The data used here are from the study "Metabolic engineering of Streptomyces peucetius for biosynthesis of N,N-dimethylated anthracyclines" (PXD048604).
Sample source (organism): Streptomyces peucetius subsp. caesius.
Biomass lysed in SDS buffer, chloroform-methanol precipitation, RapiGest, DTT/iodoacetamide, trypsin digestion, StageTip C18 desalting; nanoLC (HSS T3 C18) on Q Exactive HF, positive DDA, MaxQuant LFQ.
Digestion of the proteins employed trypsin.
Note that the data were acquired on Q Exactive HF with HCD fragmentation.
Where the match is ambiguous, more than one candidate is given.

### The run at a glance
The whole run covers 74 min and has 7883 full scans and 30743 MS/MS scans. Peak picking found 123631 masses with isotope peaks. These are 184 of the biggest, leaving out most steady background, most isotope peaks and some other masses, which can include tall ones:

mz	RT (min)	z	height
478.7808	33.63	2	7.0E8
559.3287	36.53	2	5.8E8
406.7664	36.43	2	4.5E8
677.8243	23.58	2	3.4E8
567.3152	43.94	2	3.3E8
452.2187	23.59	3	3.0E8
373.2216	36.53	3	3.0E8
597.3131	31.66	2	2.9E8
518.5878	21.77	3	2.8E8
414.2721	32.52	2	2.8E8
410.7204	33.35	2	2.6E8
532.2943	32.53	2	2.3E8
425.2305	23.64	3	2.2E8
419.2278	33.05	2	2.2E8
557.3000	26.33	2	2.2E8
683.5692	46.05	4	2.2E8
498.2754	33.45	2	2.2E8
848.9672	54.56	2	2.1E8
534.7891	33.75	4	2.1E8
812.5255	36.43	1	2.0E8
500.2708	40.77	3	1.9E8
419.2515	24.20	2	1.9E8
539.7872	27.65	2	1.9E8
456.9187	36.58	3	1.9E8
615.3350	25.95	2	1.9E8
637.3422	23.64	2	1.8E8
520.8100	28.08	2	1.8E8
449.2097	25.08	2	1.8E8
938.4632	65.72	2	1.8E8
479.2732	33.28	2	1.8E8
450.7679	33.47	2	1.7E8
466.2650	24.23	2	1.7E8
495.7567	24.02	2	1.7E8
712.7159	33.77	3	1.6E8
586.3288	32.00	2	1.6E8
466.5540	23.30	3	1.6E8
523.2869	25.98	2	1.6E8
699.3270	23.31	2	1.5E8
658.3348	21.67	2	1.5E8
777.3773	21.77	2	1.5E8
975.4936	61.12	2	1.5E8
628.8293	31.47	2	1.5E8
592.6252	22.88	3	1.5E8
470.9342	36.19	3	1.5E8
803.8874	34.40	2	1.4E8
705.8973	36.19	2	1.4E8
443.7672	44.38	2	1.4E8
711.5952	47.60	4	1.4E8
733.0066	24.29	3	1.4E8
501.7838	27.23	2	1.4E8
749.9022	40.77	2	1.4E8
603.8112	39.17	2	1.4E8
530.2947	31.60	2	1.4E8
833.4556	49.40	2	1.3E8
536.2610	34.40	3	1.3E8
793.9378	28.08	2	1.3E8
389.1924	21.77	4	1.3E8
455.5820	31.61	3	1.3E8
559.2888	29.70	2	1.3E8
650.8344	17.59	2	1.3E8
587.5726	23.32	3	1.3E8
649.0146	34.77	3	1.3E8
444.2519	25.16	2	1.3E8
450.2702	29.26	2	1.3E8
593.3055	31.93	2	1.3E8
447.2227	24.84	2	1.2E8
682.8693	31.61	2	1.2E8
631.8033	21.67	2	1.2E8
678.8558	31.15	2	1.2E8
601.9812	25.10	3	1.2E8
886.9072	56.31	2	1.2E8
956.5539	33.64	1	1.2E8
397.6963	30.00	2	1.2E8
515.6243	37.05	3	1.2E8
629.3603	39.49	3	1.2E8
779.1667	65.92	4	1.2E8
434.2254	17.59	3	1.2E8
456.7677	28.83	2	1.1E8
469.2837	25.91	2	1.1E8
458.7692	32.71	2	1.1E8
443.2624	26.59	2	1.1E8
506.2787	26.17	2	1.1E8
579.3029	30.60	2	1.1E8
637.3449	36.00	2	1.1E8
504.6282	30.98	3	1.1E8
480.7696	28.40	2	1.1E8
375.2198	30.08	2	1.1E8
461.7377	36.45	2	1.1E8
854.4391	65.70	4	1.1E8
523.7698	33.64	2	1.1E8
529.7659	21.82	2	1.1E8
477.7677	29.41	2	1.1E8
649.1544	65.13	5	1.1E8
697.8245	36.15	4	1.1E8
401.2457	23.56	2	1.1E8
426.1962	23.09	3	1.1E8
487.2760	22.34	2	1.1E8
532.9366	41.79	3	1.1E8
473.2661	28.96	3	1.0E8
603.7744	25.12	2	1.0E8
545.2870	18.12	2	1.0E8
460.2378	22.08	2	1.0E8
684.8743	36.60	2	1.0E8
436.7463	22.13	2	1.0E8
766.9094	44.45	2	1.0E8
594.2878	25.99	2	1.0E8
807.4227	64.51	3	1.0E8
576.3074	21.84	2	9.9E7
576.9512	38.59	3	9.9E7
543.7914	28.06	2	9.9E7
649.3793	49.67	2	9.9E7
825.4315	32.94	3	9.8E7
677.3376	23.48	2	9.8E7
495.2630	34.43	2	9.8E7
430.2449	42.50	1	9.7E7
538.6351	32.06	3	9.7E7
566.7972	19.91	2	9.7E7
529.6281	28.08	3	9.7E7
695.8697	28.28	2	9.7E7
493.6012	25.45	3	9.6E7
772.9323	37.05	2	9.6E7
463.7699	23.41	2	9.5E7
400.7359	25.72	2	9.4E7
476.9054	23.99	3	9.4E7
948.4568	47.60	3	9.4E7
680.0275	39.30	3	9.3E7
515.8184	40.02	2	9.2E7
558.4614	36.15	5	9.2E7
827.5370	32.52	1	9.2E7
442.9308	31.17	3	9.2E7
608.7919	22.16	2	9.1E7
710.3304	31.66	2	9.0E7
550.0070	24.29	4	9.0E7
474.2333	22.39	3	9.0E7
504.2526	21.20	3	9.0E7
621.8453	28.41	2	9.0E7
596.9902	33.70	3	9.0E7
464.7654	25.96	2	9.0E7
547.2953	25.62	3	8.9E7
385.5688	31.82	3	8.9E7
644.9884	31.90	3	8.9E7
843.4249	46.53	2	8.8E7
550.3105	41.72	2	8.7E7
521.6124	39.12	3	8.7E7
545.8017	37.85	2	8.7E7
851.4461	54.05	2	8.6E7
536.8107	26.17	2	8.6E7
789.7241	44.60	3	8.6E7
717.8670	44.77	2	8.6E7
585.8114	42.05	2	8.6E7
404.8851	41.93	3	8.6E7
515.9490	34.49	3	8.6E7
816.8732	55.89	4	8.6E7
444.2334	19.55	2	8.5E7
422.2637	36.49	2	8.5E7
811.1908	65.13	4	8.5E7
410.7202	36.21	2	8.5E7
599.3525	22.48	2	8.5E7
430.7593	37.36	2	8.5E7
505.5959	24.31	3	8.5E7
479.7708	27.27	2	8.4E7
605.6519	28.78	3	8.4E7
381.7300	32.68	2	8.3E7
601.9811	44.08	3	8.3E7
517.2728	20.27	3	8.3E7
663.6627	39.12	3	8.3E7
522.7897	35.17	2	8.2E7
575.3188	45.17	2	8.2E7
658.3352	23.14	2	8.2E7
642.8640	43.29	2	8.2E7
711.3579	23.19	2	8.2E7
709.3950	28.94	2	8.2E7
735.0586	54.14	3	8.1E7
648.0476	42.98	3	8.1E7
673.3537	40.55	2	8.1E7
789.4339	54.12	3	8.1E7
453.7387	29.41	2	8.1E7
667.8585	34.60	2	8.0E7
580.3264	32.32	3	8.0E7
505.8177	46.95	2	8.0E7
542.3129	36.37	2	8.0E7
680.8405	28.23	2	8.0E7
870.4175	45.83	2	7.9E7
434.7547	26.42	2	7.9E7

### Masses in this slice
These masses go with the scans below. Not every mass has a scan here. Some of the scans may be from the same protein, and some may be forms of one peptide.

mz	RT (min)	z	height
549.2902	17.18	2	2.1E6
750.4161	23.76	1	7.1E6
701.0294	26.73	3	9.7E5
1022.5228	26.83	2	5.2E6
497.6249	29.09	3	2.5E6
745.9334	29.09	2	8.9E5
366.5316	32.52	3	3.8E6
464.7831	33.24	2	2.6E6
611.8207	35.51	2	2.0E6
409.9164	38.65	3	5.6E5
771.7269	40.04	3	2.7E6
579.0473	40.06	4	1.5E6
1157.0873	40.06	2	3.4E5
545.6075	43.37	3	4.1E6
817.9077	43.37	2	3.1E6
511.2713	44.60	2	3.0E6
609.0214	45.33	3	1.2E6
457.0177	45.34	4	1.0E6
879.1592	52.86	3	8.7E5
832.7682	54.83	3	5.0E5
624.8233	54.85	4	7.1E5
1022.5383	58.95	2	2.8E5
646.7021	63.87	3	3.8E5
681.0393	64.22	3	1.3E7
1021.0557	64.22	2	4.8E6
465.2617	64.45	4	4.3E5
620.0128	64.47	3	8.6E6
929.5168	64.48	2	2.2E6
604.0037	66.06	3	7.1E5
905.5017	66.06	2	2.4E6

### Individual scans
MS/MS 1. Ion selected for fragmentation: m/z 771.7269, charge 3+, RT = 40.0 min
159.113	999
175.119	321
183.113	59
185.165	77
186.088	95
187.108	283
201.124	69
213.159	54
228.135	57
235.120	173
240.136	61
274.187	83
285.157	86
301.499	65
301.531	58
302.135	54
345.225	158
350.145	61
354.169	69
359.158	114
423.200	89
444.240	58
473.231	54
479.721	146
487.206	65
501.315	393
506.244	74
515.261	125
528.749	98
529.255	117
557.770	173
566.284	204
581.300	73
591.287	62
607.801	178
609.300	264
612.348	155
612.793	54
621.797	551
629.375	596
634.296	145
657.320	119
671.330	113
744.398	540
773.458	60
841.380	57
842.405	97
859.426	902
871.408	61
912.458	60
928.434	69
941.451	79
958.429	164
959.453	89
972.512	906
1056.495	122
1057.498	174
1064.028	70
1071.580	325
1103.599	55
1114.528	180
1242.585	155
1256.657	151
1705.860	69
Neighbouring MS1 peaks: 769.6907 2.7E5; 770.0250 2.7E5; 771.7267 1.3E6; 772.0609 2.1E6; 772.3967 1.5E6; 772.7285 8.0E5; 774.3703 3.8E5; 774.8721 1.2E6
Plausible peptides:
  SVDGIHPHDVGQVLDDQGVAVR (confidence 99%)
Peak annotations:
159.113  a2
972.512  y9
859.426  y8
629.375  y6
621.797  b12²⁺
744.398  y7
501.315  y5
1071.580  y10
175.119  y1
187.108  b2
609.300  b6
1114.528  b11
1057.498  b10
557.770  b11²⁺
235.120  internal HP
958.429  b9
345.225  y3
612.348  y6-NH3
1242.585  b12
1256.657  y12
479.721  b9²⁺
634.296  internal PHDVGQ
529.255  b10²⁺
359.158  b4
671.330  b13²⁺
842.405  y8-NH3
186.088  internal GQ
423.200  internal DGIH
285.157  internal VGQ
274.187  y2
185.165  internal VL-CO
581.300  a6
1064.028  y20²⁺
487.206  internal HPHD
591.287  b6-H2O
350.145  internal PHD
912.458  y17-H2O²⁺
228.135  internal QV
213.159  internal VL
302.135  b3
612.793  b12-H2O²⁺

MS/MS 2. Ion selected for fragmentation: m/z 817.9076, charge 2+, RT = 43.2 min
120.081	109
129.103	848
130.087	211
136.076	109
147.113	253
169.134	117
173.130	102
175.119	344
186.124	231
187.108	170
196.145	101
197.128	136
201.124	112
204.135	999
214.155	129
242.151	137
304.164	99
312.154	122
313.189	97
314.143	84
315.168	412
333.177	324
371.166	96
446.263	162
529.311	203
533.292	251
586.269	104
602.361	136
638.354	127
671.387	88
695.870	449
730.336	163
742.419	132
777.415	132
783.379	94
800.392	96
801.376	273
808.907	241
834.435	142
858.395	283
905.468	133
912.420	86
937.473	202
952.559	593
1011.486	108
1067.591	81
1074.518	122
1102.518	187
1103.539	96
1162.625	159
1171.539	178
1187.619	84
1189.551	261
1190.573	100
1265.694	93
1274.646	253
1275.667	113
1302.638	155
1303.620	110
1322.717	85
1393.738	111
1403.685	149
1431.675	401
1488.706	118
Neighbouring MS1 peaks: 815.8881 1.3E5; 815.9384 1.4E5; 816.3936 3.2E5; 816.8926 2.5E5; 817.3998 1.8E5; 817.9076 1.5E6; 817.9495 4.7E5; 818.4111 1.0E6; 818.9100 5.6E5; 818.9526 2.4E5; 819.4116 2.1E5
Plausible peptides:
  EDDRTIAGPFSLEGK (confidence 99%)
Peak annotations:
204.135  y2
129.103  y1-H2O
695.870  y13²⁺
315.168  y3-H2O
1431.675  b13
333.177  y3
858.395  b8
801.376  b7
1189.551  b11
1274.646  a12
147.113  y1
533.292  y5
808.907  prec-H2O²⁺
186.124  y2-H2O
130.087  y1-NH3
1102.518  b10
1171.539  b11-H2O
187.108  y2-NH3
730.336  b6
446.263  y4
1302.638  b12
1403.685  a13
834.435  y8
242.151  internal IAG
905.468  y9
777.415  y7
638.354  y12²⁺
1074.518  a10
1488.706  b14
201.124  internal SL
120.081  imm F
586.269  b11-H2O²⁺
173.130  internal SL-CO

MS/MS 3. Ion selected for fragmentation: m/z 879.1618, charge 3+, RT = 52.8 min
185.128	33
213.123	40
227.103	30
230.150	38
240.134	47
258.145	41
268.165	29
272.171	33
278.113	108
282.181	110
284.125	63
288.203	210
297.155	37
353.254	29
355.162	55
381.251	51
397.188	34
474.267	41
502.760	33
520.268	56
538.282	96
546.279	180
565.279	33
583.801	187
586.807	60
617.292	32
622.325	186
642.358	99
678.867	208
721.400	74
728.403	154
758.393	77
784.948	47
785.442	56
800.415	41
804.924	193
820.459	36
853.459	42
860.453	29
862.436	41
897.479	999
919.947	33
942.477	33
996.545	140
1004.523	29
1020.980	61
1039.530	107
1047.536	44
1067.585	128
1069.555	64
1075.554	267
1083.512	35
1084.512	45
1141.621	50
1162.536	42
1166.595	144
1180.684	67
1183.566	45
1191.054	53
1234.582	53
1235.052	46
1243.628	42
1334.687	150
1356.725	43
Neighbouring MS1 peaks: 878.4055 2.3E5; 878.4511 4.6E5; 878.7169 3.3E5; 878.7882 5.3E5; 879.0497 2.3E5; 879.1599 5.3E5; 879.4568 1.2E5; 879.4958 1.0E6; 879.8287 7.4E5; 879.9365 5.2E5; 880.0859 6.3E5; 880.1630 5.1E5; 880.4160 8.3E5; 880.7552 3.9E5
Plausible peptides:
  RPEPVAAPEGAPALVLAVPGTPAPTTR (confidence 99%)
Peak annotations:
897.479  y9
1075.554  b11
678.867  b14²⁺
622.325  b13²⁺
728.403  b15²⁺
996.545  y10
1067.585  y11
282.181  internal PAL
642.358  y6
538.282  b11²⁺
721.400  b7
284.125  internal PEG
586.807  b12²⁺
355.162  internal APEG
381.251  internal PALV
784.948  b16²⁺
240.134  internal AAP
1356.725  b14
1243.628  b13
474.267  y4
297.155  internal GAPA
820.459  b17²⁺
502.760  b10²⁺
185.128  internal AL
227.103  internal PE
268.165  internal PVA
1004.523  b10

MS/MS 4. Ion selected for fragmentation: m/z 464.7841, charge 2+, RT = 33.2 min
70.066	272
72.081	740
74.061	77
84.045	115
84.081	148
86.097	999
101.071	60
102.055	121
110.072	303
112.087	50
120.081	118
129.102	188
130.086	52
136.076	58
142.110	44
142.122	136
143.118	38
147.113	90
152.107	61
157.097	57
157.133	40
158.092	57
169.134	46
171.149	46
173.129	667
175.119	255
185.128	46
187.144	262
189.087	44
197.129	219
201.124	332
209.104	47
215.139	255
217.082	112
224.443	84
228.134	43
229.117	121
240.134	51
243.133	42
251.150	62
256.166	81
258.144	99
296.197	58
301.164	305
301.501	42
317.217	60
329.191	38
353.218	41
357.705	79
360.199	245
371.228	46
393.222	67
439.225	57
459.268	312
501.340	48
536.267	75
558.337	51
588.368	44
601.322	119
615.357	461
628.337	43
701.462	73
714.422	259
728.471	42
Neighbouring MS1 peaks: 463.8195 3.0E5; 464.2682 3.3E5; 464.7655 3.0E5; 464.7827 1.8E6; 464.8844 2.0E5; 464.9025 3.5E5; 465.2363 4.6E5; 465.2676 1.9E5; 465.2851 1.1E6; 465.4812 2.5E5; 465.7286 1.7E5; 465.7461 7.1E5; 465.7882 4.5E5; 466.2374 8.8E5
Plausible peptides:
  LTVGVVGAGR (confidence 99%)
Peak annotations:
86.097  imm L/I
72.081  imm V
173.129  internal TV-CO
615.357  y7
201.124  internal TV
459.268  y5
187.144  a2
714.422  y8
175.119  y1
215.139  b2
360.199  y4
197.129  b2-H2O
129.102  internal VG-CO
258.144  internal TVG
256.166  internal VGV
74.061  imm T
296.197  b3-H2O
157.097  internal VG
158.092  y1-NH3
558.337  y6
240.134  internal TVG-H2O
112.087  imm R-NH3
371.228  b4
228.134  internal VGA
353.218  b4-H2O

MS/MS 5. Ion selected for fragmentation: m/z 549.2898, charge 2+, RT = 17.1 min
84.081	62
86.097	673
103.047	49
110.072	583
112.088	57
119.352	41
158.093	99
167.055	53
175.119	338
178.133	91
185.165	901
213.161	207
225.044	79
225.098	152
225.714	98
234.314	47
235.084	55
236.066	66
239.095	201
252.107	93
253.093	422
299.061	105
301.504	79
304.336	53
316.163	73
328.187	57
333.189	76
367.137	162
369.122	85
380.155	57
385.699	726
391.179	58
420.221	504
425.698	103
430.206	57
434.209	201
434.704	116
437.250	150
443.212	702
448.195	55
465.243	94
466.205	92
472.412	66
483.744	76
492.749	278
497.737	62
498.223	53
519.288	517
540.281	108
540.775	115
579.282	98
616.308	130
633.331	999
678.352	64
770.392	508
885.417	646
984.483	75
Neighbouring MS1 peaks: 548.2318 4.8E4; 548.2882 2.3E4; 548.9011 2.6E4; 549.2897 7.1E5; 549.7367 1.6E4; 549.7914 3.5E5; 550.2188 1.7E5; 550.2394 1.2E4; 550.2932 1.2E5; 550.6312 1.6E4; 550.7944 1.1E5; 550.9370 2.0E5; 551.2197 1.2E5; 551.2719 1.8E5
Plausible peptides: not identified

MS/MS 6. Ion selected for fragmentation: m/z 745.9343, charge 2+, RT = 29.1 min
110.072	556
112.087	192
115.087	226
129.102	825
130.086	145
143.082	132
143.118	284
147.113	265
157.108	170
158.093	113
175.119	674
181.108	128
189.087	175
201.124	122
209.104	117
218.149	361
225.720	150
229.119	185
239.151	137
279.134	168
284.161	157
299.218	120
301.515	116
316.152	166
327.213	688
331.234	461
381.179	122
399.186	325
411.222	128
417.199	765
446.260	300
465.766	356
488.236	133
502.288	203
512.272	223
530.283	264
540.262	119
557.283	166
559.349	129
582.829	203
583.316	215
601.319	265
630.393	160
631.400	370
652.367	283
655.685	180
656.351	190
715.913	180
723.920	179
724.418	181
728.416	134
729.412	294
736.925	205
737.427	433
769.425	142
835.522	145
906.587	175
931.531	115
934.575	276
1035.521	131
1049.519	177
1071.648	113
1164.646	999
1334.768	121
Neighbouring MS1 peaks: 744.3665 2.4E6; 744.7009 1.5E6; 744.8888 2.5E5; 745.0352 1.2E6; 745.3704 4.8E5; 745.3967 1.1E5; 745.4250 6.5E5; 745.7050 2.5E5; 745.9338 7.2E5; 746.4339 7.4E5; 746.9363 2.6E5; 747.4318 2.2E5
Plausible peptides:
  AVRPGQLLVHTSGR (confidence 90%)
Peak annotations:
1164.646  y11
327.213  b3
175.119  y1
110.072  imm H
737.427  prec-NH3²⁺
143.118  a2
652.367  y12-NH3²⁺
934.575  b9
736.925  prec-H2O²⁺
582.829  y11²⁺
112.087  imm R-NH3
656.351  y6
906.587  a9
157.108  y1-H2O
557.283  y5
835.522  b8
769.425  y7
299.218  a3
540.262  y5-NH3
1071.648  b10
158.093  y1-NH3

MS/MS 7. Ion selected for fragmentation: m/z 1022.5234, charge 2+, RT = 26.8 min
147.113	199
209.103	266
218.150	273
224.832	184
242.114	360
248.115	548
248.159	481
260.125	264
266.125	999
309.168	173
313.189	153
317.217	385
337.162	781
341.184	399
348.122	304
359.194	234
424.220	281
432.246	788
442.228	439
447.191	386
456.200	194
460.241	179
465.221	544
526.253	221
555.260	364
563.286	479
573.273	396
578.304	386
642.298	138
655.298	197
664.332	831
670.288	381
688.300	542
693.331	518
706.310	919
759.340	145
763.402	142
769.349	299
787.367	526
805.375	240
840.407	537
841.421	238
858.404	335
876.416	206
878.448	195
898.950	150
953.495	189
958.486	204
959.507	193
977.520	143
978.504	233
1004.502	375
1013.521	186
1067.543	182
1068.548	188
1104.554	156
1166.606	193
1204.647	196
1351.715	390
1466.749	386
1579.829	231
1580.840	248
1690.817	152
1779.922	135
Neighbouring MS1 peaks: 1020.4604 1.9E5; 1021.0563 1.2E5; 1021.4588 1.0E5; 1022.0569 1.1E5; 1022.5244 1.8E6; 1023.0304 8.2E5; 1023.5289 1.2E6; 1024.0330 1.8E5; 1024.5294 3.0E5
Plausible peptides:
  GAHAQLDGKVNIGKEYDTK (confidence 90%)
Peak annotations:
266.125  b3
337.162  b4
248.115  b3-H2O
465.221  b5
840.407  y7
693.331  b7
248.159  y2
1351.715  y12
1466.749  y13
578.304  b6
209.103  internal AH
1580.840  y14 13C
1579.829  y14
526.253  y4
958.486  y17²⁺
147.113  y1
655.298  y5
1204.647  b12
878.448  b9
959.507  b10-H2O
1166.606  y10
953.495  y8
1068.548  y9 13C
1013.521  prec-H2O²⁺
1067.543  y9
309.168  a4
313.189  internal AQL
898.950  b17²⁺
977.520  b10

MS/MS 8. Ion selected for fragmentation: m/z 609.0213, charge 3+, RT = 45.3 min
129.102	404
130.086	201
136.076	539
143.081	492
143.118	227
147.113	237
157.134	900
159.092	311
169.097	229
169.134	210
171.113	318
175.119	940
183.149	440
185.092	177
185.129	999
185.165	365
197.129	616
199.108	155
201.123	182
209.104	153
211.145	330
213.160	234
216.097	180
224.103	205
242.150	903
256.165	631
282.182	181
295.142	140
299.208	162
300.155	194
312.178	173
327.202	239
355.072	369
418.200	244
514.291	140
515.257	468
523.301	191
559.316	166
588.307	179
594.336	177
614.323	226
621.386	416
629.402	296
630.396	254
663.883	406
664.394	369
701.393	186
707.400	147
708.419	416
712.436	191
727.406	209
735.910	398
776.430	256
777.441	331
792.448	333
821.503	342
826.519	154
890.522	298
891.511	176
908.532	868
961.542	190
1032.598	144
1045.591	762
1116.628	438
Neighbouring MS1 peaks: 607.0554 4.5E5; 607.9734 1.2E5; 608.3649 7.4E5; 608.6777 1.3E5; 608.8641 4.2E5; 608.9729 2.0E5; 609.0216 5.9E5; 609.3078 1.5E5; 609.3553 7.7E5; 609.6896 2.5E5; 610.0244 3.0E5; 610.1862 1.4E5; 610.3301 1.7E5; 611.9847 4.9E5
Plausible peptides:
  AAVLGSPIAHSLSPVLHR (confidence 99%)
Peak annotations:
175.119  y1
242.150  b3
908.532  y8
1045.591  y9
143.081  b2
1116.628  y10
621.386  y5
708.419  y6
663.883  y12²⁺
735.910  y14²⁺
821.503  y7
792.448  y15²⁺
890.522  y8-H2O
727.406  y14-NH3²⁺
523.301  y9²⁺
282.182  internal PIA
891.511  y8-NH3
312.178  y2
559.316  b12²⁺
707.400  y13²⁺
514.291  y9-H2O²⁺

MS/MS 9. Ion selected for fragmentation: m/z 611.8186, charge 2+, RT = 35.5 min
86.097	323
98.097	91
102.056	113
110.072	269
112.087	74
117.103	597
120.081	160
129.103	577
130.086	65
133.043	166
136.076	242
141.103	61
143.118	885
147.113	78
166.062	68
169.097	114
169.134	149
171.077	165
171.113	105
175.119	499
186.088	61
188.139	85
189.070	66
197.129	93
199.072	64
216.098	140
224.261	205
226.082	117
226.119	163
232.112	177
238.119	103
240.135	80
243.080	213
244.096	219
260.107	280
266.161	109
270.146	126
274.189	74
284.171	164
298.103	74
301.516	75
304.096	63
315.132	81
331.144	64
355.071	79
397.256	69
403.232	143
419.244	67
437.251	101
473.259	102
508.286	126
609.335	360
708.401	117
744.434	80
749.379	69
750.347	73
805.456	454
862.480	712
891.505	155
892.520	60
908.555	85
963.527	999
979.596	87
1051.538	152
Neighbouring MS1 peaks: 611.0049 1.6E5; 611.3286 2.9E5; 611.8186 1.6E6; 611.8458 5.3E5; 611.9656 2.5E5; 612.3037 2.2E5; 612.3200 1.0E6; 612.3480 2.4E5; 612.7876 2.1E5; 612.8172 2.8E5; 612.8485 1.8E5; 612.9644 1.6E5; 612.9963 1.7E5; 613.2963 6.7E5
Plausible peptides:
  VC[Carbamidomethyl]TGPVTAYVR (confidence 99%)
Peak annotations:
963.527  y9
862.480  y8
175.119  y1
805.456  y7
609.335  y5
260.107  b2
136.076  imm Y
232.112  a2
133.043  imm C(cam)
403.232  y7²⁺
508.286  y4
708.401  y6
473.259  y9-H2O²⁺
437.251  y3
274.189  y2
112.087  imm R-NH3
419.244  y3-H2O

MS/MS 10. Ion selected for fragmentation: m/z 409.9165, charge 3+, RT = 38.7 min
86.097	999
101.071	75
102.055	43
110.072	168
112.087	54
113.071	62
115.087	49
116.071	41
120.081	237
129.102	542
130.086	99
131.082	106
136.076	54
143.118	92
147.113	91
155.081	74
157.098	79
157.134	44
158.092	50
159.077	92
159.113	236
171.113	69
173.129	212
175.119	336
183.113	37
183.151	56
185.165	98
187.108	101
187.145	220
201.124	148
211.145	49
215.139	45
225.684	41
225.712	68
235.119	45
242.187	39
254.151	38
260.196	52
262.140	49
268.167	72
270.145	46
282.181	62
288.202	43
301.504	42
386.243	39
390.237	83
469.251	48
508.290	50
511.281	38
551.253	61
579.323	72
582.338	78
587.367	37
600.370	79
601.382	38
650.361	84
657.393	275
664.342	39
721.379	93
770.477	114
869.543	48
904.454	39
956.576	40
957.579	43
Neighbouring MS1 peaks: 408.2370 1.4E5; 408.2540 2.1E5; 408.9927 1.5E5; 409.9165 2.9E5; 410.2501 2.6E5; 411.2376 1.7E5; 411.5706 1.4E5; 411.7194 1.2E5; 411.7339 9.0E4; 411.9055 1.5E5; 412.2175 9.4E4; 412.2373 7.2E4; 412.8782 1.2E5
Plausible peptides:
  ASLSVIGPLKDK (confidence 99%)
Peak annotations:
86.097  imm L/I
129.102  y1-H2O
657.393  y6
770.477  y7
131.082  a2
187.108  y3-NH3²⁺
130.086  y1-NH3
159.077  b2
147.113  y1
390.237  y3
600.370  y5
268.167  internal IGP
262.140  y2
869.543  y8
957.579  y9 13C
956.576  y9
254.151  b3-H2O

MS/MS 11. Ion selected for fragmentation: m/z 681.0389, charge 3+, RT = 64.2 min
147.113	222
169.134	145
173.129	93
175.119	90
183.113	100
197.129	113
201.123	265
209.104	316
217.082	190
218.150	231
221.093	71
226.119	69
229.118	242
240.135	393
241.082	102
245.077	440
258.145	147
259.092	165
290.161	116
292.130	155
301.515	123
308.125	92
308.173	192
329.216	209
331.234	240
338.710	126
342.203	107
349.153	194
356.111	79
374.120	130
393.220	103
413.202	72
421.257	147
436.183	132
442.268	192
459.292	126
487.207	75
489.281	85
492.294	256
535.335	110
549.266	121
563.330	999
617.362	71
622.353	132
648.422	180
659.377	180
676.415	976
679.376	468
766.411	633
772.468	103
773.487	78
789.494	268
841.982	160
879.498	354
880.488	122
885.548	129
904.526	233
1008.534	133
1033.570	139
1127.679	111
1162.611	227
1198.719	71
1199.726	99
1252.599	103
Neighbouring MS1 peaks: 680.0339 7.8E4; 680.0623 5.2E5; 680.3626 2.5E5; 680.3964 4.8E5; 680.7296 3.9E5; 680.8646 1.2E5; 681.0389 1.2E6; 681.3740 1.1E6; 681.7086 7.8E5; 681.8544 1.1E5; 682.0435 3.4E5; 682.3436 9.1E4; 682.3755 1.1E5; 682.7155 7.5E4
Plausible peptides:
  HAVLAALLDEELSGYQLAK (confidence 99%)
Peak annotations:
563.330  b6
676.415  b7
766.411  y7
679.376  y6
245.077  internal DE
240.135  internal LSG-H2O
879.498  y8
209.104  b2
789.494  b8
201.123  y2-NH3
492.294  b5
229.118  internal LD
331.234  y3
904.526  b9
218.150  y2
1162.611  b11
147.113  y1
349.153  internal GYQ
308.173  b3
442.268  y4-NH3
217.082  internal DE-CO
648.422  a7
259.092  internal EE
292.130  internal YQ
421.257  b4
258.145  internal LSG
1033.570  b10
1008.534  y9
436.183  internal SGYQ
622.353  y5
374.120  internal DEE
338.710  b7²⁺
459.292  y4
290.161  b3-H2O
535.335  a6
342.203  internal LLD
1252.599  y11
241.082  internal EE-H2O
308.125  internal SGY
356.111  internal DEE-H2O
487.207  internal LDEE
221.093  internal GY

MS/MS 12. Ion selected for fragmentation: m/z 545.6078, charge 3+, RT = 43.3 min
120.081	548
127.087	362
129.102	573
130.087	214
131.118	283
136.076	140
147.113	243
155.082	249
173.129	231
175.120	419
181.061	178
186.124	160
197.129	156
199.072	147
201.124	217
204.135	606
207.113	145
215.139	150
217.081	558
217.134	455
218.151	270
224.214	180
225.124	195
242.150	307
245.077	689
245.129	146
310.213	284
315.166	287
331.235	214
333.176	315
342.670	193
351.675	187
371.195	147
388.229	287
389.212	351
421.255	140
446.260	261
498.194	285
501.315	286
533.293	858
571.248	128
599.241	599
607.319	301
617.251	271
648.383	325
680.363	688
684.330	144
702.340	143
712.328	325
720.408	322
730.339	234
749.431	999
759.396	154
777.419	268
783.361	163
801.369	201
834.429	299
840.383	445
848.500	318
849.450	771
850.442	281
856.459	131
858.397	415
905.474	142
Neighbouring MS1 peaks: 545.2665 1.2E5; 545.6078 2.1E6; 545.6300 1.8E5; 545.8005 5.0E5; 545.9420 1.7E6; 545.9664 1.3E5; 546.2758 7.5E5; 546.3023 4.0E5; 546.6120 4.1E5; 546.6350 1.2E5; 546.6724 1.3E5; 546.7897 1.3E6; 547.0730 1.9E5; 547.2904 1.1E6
Same neutral mass as scan 2, at another charge and at about the same time. The peaks in common include scan 2's y1, y2, y3, y4, y5, y7, y8 and y9.
Plausible peptides:
  EDDRTIAGPFSLEGK (confidence 99%)
Peak annotations:
533.293  y5
245.077  b2
680.363  y6
204.135  y2
599.241  b5-H2O
129.102  y1-H2O
217.081  a2
120.081  imm F
217.134  internal PF-CO
840.383  b8-H2O
858.397  b8
127.087  internal GP-CO
389.212  y7²⁺
712.328  b6-H2O
333.176  y3
242.150  internal IAG
834.429  y8
315.166  y3-H2O
498.194  b4-H2O
617.251  b5
777.419  y7
446.260  y4
155.082  internal GP
147.113  y1
730.339  b6
173.129  internal SL-CO
201.124  internal SL
130.087  y1-NH3
801.369  b7
783.361  b7-H2O
186.124  y2-H2O
197.129  internal TI-H2O
215.139  internal TI
245.129  internal PF
702.340  a6
905.474  y9

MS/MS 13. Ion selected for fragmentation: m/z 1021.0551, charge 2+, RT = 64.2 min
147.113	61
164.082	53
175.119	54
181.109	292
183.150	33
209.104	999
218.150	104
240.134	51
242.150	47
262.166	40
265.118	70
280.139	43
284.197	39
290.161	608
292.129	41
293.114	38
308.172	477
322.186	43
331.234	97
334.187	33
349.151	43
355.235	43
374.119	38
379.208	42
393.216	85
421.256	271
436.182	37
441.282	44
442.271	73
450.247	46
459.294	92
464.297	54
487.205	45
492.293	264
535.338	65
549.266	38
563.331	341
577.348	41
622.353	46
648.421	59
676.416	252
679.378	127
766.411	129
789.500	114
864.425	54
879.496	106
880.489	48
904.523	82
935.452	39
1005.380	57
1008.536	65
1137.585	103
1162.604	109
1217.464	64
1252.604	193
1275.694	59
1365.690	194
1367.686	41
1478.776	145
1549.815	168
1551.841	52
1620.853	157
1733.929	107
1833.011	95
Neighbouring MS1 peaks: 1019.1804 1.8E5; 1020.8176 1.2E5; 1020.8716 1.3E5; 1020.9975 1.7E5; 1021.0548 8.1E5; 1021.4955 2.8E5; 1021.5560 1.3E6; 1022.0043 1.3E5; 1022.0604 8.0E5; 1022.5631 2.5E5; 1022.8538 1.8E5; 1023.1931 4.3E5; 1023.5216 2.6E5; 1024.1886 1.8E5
The same neutral mass as scan 11, at another charge and at about the same time. Shared peaks include that scan's y3, y4, y5, y6, y7, y8, y9 and y11.
Plausible peptides:
  HAVLAALLDEELSGYQLAK (confidence 99%)
Peak annotations:
209.104  b2
290.161  b3-H2O
308.172  b3
563.331  b6
181.109  a2
421.256  b4
492.293  b5
676.416  b7
1365.690  y12
1252.604  y11
1549.815  y14
1620.853  y15
1478.776  y13
766.411  y7
679.378  y6
789.500  b8
1162.604  b11
1733.929  y16
879.496  y8
218.150  y2
1137.585  y10
331.234  y3
1833.011  y17
459.294  y4
904.523  b9
442.271  y4-NH3
535.338  a6
1008.536  y9
147.113  y1
1275.694  b12
648.421  a7
464.297  a5
242.150  internal QL
622.353  y5
487.205  internal LDEE
441.282  y4-H2O
349.151  internal GYQ
355.235  internal AVLA
292.129  internal YQ
284.197  internal AVL
374.119  internal DEE
436.182  internal SGYQ

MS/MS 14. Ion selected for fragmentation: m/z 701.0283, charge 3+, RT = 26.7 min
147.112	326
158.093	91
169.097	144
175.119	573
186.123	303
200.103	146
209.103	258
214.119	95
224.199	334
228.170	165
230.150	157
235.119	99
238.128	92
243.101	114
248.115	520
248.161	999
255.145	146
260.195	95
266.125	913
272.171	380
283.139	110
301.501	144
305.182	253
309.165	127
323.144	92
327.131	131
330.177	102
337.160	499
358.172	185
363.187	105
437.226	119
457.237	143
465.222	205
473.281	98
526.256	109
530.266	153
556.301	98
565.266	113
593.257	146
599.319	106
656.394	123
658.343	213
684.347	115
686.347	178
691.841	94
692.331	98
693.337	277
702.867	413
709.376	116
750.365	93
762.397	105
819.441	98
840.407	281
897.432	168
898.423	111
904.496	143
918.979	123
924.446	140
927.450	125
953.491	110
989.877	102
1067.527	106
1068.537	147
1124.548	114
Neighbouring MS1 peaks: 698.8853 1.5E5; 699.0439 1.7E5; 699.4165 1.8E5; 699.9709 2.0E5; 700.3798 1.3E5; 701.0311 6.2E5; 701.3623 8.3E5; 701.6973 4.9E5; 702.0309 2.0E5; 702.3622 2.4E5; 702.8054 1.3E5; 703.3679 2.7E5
Plausible peptides:
  GAHAQLDGK[Carbamidomethyl]VNIGKEYDTK (confidence 45%)
  GAHAQLDGKVNIGK[Carbamidomethyl]EYDTK (confidence 20%)
  anything else (confidence 35%)
The fragments leave the site open.
Peak annotations for the first candidate:
248.161  y2
266.125  b3
248.115  b3-H2O
337.160  b4
147.112  y1
840.407  y7
693.337  b7
658.343  y17³⁺
465.222  b5
358.172  internal DGK[Carbamidomethyl]
230.150  y2-H2O
457.237  internal DGK[Carbamidomethyl]V
309.165  a4
927.450  b17²⁺
437.226  a5
953.491  y8
526.256  y4
1067.527  y9
762.397  y13²⁺
363.187  y3
750.365  b8
238.128  a3

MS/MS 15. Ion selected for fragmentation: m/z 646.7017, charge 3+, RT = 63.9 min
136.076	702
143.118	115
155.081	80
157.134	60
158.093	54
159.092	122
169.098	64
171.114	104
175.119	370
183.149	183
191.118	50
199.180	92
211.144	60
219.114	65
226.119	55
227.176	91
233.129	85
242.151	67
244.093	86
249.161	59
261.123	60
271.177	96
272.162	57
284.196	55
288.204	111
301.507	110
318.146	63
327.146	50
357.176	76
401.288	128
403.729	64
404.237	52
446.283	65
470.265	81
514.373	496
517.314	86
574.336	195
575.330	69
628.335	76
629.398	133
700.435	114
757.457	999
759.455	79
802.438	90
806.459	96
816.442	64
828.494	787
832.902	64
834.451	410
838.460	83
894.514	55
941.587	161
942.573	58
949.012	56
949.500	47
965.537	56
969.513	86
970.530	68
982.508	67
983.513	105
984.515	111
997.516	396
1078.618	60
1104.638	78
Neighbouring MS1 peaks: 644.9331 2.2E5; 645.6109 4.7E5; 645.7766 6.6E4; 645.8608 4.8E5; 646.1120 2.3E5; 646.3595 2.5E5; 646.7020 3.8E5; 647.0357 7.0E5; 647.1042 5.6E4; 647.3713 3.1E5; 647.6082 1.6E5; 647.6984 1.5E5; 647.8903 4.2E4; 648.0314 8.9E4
Plausible peptides:
  KVAFAGPYYLAGADLLIR (confidence 99%)
Peak annotations:
757.457  y7
828.494  y8
136.076  imm Y
514.373  y4
834.451  b8
997.516  b9
175.119  y1
574.336  b6
941.587  y9
629.398  y5
401.288  y3
143.118  internal VA-CO
700.435  y6
288.204  y2
171.114  internal VA
806.459  a8
271.177  y2-NH3
199.180  internal LL-CO
227.176  internal LL
517.314  b5
244.093  internal GAD
233.129  internal PY-CO
155.081  internal GP
1104.638  y10
357.176  internal GADL
242.151  internal LAG
219.114  internal AF
816.442  b8-H2O
318.146  internal GPY
211.144  b2-NH3
261.123  internal PY
226.119  internal AGP
158.093  y1-NH3
191.118  internal AF-CO

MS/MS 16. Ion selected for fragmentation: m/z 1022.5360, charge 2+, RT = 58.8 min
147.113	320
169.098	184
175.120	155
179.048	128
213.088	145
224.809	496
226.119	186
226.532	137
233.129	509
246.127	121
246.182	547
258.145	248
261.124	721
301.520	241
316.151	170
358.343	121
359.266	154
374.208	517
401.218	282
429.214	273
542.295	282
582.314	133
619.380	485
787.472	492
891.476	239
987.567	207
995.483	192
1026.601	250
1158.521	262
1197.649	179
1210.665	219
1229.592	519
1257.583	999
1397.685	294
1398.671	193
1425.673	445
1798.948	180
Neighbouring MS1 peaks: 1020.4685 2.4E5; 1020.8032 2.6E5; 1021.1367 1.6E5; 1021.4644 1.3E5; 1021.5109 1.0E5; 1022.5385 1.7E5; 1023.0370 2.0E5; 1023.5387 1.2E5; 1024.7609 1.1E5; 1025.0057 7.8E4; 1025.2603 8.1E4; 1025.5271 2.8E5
Plausible peptides:
  FN[Deamidated]GRFGETFTVPAPYIVK (confidence 85%)
  anything else (confidence 15%)
Peak annotations:
1257.583  b11
246.182  y2
1229.592  a11
374.208  internal PYI
787.472  y7
619.380  y5
1425.673  b13
147.113  y1
1397.685  a13
542.295  internal PAPYI
429.214  internal PAPY
1158.521  b10
891.476  y16²⁺
359.266  y3

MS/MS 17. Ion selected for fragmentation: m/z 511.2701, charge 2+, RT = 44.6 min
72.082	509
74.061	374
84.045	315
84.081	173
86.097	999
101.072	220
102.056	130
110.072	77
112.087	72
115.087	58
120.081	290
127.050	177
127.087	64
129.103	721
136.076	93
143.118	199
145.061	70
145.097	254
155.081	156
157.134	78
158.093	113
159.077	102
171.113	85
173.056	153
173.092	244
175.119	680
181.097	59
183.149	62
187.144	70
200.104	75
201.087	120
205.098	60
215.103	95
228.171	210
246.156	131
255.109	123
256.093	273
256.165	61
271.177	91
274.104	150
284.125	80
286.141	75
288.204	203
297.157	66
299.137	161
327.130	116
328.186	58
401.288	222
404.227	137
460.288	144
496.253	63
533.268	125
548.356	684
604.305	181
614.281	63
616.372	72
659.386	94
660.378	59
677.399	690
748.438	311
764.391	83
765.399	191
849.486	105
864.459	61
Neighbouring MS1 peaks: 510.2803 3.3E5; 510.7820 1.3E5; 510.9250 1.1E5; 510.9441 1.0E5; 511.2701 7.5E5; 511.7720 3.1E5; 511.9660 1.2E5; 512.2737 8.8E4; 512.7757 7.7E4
Plausible peptides:
  GDTAEFLLR (confidence 99%)
Peak annotations:
86.097  imm L/I
677.399  y5
548.356  y4
175.119  y1
74.061  imm T
84.045  imm E-H2O
748.438  y6
120.081  imm F
256.093  b3-H2O
145.097  internal TA-CO
173.092  internal TA
401.288  y3
288.204  y2
155.081  internal TA-H2O
173.056  b2
274.104  b3
102.056  imm E
201.087  internal AE
327.130  b4-H2O
158.093  y1-NH3
849.486  y7
659.386  y5-H2O
271.177  y2-NH3
112.087  imm R-NH3
145.061  a2
660.378  y5-NH3

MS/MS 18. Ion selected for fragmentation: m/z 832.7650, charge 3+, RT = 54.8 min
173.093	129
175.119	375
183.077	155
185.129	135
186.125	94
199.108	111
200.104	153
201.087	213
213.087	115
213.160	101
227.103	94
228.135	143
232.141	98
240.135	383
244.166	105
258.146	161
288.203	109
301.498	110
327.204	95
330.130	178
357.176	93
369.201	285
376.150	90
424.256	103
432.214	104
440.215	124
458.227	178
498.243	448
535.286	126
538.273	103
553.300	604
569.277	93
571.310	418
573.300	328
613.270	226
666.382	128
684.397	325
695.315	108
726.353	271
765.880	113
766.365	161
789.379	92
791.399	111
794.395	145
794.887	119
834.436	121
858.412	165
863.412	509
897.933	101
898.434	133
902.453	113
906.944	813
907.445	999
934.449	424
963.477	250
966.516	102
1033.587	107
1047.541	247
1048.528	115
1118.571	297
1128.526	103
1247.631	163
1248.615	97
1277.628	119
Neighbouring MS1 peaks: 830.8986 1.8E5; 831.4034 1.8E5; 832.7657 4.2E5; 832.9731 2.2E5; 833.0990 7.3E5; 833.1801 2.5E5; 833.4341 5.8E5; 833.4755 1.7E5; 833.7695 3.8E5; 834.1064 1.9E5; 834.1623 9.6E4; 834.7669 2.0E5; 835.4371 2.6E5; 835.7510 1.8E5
Plausible peptides:
  EAEKILPGAGPWEALAHLDEHGR (confidence 99%)
Peak annotations:
907.445  y17²⁺ 13C
906.944  y17²⁺
553.300  b5-H2O
863.412  y7
498.243  y4
934.449  y8
571.310  b5
240.135  internal EK-H2O
175.119  y1
684.397  b6
1118.571  y10
369.201  y3
726.353  y6
963.477  y18²⁺
1047.541  y9
613.270  y5
201.087  b2
330.130  b3
458.227  b4
858.412  y16²⁺
258.146  internal EK
183.077  b2-H2O
794.395  y14²⁺
185.129  internal AL
898.434  y17-NH3²⁺
173.093  a2
666.382  b6-H2O
440.215  b4-H2O
765.880  y13²⁺
432.214  y7²⁺
966.516  b10
897.933  y17-H2O²⁺
232.141  y2

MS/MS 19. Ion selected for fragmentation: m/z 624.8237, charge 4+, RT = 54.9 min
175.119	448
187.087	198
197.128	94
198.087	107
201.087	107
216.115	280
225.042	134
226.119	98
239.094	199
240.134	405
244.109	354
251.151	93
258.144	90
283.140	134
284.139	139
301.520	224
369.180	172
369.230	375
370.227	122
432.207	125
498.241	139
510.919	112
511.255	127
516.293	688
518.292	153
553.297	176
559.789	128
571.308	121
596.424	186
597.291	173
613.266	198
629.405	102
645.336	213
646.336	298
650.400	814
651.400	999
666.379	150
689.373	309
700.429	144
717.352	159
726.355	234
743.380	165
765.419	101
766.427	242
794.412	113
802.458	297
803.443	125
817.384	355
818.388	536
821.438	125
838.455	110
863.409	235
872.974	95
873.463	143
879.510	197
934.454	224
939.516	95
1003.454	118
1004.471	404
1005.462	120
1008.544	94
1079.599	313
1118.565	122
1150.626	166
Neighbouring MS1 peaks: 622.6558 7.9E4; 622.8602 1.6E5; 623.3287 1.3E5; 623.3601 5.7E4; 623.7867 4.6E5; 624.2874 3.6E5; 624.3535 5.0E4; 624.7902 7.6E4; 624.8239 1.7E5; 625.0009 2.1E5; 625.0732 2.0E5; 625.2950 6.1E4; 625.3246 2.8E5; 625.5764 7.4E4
The same neutral mass as scan 18, in a different charge state and at about the same time. Shared peaks include that scan's y1, y4, y5, y6, y7, y7²⁺, y8 and y10.
Plausible peptides:
  EAEKILPGAGPWEALAHLDEHGR (confidence 99%)
Peak annotations:
175.119  y1
863.409  y7
726.355  y6
934.454  y8
613.266  y5
553.297  b5-H2O
717.352  y12²⁺
666.379  b6-H2O
498.241  y4
283.140  internal PGAG
559.789  y10²⁺
511.255  y13³⁺ 13C
821.438  b8-NH3
432.207  y7²⁺
1118.565  y10
571.308  b5
510.919  y13³⁺
838.455  b8
201.087  b2
226.119  internal PGA

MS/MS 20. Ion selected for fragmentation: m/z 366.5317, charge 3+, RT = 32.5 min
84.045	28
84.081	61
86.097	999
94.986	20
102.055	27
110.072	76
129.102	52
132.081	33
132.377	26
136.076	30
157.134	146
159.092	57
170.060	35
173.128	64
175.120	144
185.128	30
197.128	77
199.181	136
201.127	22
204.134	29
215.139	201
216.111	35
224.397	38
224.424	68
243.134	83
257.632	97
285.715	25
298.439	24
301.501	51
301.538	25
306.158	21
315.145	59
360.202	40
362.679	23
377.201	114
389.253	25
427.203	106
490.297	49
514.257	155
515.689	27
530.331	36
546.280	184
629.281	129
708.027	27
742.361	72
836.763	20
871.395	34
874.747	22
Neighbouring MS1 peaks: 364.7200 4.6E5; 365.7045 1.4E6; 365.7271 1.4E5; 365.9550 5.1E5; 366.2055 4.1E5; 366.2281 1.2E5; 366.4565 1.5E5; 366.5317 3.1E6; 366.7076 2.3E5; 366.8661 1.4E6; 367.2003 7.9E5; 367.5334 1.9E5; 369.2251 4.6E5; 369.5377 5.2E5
Plausible peptides:
  IIEIDHAMR (confidence 99%)
Peak annotations:
86.097  imm L/I
215.139  internal IE-CO
514.257  y4
175.120  y1
199.181  a2
629.281  y5
377.201  y3
427.203  y7-H2O²⁺
257.632  y4²⁺
243.134  internal IE
110.072  imm H
742.361  y6
315.145  y5²⁺
871.395  y7
84.045  imm E-H2O
102.055  imm E
362.679  y6-H2O²⁺
306.158  y2

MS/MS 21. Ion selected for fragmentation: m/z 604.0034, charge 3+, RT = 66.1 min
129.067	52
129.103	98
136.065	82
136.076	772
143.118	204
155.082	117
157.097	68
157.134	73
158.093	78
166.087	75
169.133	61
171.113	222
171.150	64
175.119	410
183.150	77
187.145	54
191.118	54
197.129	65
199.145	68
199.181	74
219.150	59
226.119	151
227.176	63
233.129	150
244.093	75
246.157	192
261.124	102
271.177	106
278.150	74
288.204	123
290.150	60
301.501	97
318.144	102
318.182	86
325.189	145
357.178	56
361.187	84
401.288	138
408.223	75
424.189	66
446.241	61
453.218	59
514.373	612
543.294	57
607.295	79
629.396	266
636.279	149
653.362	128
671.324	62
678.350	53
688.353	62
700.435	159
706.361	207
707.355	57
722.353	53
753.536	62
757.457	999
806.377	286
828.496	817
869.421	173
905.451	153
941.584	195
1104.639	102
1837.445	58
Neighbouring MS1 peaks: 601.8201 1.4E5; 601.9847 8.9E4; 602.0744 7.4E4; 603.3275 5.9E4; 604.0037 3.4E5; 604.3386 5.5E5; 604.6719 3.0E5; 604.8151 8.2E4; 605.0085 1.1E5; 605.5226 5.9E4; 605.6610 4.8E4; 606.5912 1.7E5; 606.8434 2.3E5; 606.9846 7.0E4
Against scan 15, the neutral mass is about 128.09 Da lighter. Recurring here: that scan's y3, y4, y5, y6, y7, y8, y9 and y10. Moved by the same mass: that scan's b6 to 446.241 (b5 here), b8 to 706.361 (b7 here), b9 to 869.421 (b8 here).
Plausible peptides:
  VAFAGPYYLAGADLLIR (confidence 99%)
Peak annotations:
757.457  y7
828.496  y8
136.076  imm Y
514.373  y4
175.119  y1
629.396  y5
171.113  b2
706.361  b7
143.118  a2
941.584  y9
869.421  b8
700.435  y6
226.119  internal AGP
233.129  internal PY-CO
401.288  y3
288.204  y2
155.082  internal GP
271.177  y2-NH3
261.124  internal PY
1104.639  y10
318.144  internal GPY
318.182  b3
158.093  y1-NH3
244.093  internal GAD
199.181  internal LL-CO
424.189  internal PYY
227.176  internal LL
688.353  b7-H2O
446.241  b5
290.150  internal AFA
543.294  b6
357.178  internal GADL
129.067  internal AG

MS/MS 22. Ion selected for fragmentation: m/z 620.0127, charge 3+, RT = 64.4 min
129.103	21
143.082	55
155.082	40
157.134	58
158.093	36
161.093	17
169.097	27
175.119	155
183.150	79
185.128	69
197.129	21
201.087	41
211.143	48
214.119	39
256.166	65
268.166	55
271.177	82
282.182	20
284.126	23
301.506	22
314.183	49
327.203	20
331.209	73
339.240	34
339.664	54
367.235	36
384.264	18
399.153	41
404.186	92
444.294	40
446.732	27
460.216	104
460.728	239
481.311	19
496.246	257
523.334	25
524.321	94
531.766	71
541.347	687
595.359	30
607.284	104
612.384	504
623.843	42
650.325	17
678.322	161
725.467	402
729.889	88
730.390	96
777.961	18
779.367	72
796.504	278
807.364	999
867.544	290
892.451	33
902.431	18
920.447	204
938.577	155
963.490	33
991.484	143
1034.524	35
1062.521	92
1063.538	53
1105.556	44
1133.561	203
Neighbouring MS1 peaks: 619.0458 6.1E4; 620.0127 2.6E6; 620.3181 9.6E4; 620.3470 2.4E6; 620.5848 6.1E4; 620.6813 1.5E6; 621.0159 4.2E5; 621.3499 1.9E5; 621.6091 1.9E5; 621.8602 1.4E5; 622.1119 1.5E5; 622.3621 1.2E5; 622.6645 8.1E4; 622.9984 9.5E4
Plausible peptides:
  RTSDFAEIAAALAPIGVR (confidence 99%)
Peak annotations:
807.364  b7
541.347  y5
612.384  y6
725.467  y7
867.544  y9
796.504  y8
496.246  b9²⁺
460.728  b8²⁺
920.447  b8
1133.561  b11
678.322  b6
175.119  y1
938.577  y10
991.484  b9
460.216  b4
607.284  b5
524.321  y5-NH3
1062.521  b10
404.186  b7²⁺
271.177  y5²⁺
183.150  internal PI-CO
331.209  y3
779.367  a7
531.766  b10²⁺
185.128  internal IA
256.166  internal IAA
157.134  internal IA-CO
143.082  internal AA
268.166  internal PIG
339.664  b6²⁺
314.183  y3-NH3
211.143  internal PI
201.087  internal AE
444.294  y4
214.119  internal AAA
367.235  internal PIGV
158.093  y1-NH3
1034.524  a10
892.451  a8
963.490  a9
595.359  y6-NH3
169.097  internal AP
327.203  internal IAAA
282.182  internal LAP
902.431  b8-H2O
650.325  a6

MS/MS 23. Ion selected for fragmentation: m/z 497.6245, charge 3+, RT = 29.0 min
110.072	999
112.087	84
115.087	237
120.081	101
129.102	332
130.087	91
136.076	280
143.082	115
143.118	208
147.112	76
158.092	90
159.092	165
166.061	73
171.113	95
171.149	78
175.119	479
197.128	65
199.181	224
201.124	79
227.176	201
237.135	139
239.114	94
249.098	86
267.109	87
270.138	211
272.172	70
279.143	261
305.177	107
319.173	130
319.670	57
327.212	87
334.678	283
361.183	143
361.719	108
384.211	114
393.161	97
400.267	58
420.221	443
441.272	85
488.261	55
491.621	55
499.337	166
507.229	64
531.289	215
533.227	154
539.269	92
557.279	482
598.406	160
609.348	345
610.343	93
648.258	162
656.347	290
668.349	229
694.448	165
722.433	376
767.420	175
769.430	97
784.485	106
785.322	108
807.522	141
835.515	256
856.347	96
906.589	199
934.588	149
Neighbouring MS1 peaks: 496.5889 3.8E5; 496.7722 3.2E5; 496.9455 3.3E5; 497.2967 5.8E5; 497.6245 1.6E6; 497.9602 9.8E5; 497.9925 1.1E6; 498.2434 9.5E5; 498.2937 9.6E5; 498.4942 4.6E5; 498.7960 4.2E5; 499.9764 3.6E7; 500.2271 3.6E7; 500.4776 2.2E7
Same neutral mass as scan 6, in a different charge state and at about the same time. Shared peaks include that scan's b3, b8, b9, y1, y5, y6 and y7.
Plausible peptides:
  AVRPGQLLVHTSGR (confidence 99%)
Peak annotations:
110.072  imm H
557.279  y5
175.119  y1
420.221  y4
722.433  b7
609.348  b6
656.347  y6
279.143  y5²⁺
835.515  b8
199.181  internal LL-CO
270.138  y5-H2O²⁺
143.118  a2
227.176  internal LL
906.589  a9
934.588  b9
807.522  a8
237.135  internal VH
319.173  y3
361.719  b7²⁺
305.177  b6²⁺
769.430  y7
171.113  b2
239.114  internal HT
539.269  y5-H2O
158.092  y1-NH3
327.212  b3
112.087  imm R-NH3
319.670  y6-H2O²⁺
491.621  prec-H2O³⁺

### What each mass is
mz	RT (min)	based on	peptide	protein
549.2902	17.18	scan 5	unlabelled	-
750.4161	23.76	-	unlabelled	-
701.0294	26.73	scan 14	GAHAQLDGK[Carbamidomethyl]VNIGKEYDTK (only a guess)	-
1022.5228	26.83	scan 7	GAHAQLDGKVNIGKEYDTK	-
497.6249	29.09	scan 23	AVRPGQLLVHTSGR	DUF2520 domain-containing protein (A0ABY6ICD2)
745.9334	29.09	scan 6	AVRPGQLLVHTSGR	DUF2520 domain-containing protein (A0ABY6ICD2)
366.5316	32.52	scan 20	IIEIDHAMR	-
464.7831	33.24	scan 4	LTVGVVGAGR	DUF2520 domain-containing protein (A0ABY6ICD2)
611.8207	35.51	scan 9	VC[Carbamidomethyl]TGPVTAYVR	Shikimate dehydrogenase (A0ABY6I2F7)
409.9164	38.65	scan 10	ASLSVIGPLKDK	-
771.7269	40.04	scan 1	SVDGIHPHDVGQVLDDQGVAVR	-
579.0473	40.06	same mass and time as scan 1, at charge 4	SVDGIHPHDVGQVLDDQGVAVR	-
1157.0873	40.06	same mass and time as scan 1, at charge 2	SVDGIHPHDVGQVLDDQGVAVR	-
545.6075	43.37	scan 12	EDDRTIAGPFSLEGK	Glutamate ABC transporter substrate-binding protein (A0ABY6I431)
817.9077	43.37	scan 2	EDDRTIAGPFSLEGK	Glutamate ABC transporter substrate-binding protein (A0ABY6I431)
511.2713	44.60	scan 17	GDTAEFLLR	-
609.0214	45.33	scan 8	AAVLGSPIAHSLSPVLHR	Shikimate dehydrogenase (A0ABY6I2F7)
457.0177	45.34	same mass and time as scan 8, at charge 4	AAVLGSPIAHSLSPVLHR	Shikimate dehydrogenase (A0ABY6I2F7)
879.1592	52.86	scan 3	RPEPVAAPEGAPALVLAVPGTPAPTTR	-
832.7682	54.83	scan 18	EAEKILPGAGPWEALAHLDEHGR	-
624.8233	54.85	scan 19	EAEKILPGAGPWEALAHLDEHGR	-
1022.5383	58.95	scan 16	FN[Deamidated]GRFGETFTVPAPYIVK	-
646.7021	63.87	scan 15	KVAFAGPYYLAGADLLIR	Glutamate ABC transporter substrate-binding protein (A0ABY6I431)
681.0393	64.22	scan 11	HAVLAALLDEELSGYQLAK	-
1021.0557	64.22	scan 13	HAVLAALLDEELSGYQLAK	-
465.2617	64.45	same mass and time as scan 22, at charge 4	RTSDFAEIAAALAPIGVR	-
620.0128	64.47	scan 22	RTSDFAEIAAALAPIGVR	-
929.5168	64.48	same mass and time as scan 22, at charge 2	RTSDFAEIAAALAPIGVR	-
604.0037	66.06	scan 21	VAFAGPYYLAGADLLIR	Glutamate ABC transporter substrate-binding protein (A0ABY6I431)
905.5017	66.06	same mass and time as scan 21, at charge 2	VAFAGPYYLAGADLLIR	Glutamate ABC transporter substrate-binding protein (A0ABY6I431)

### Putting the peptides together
- Scans 2, 12, 15 and 21: 3 peptides of Glutamate ABC transporter substrate-binding protein (OGH68_02860, A0ABY6I431). These scans cover residues 149-181 of its 307 residues.
- Scans 4, 6 and 23: 2 peptides of DUF2520 domain-containing protein (OGH68_20525, A0ABY6ICD2). These scans cover residues 19-28 and 101-114 of its 305 residues.
- Scans 8 and 9: 2 peptides of Shikimate dehydrogenase (OGH68_06135, A0ABY6I2F7). These scans cover residues 8-25 and 144-154 of its 276 residues.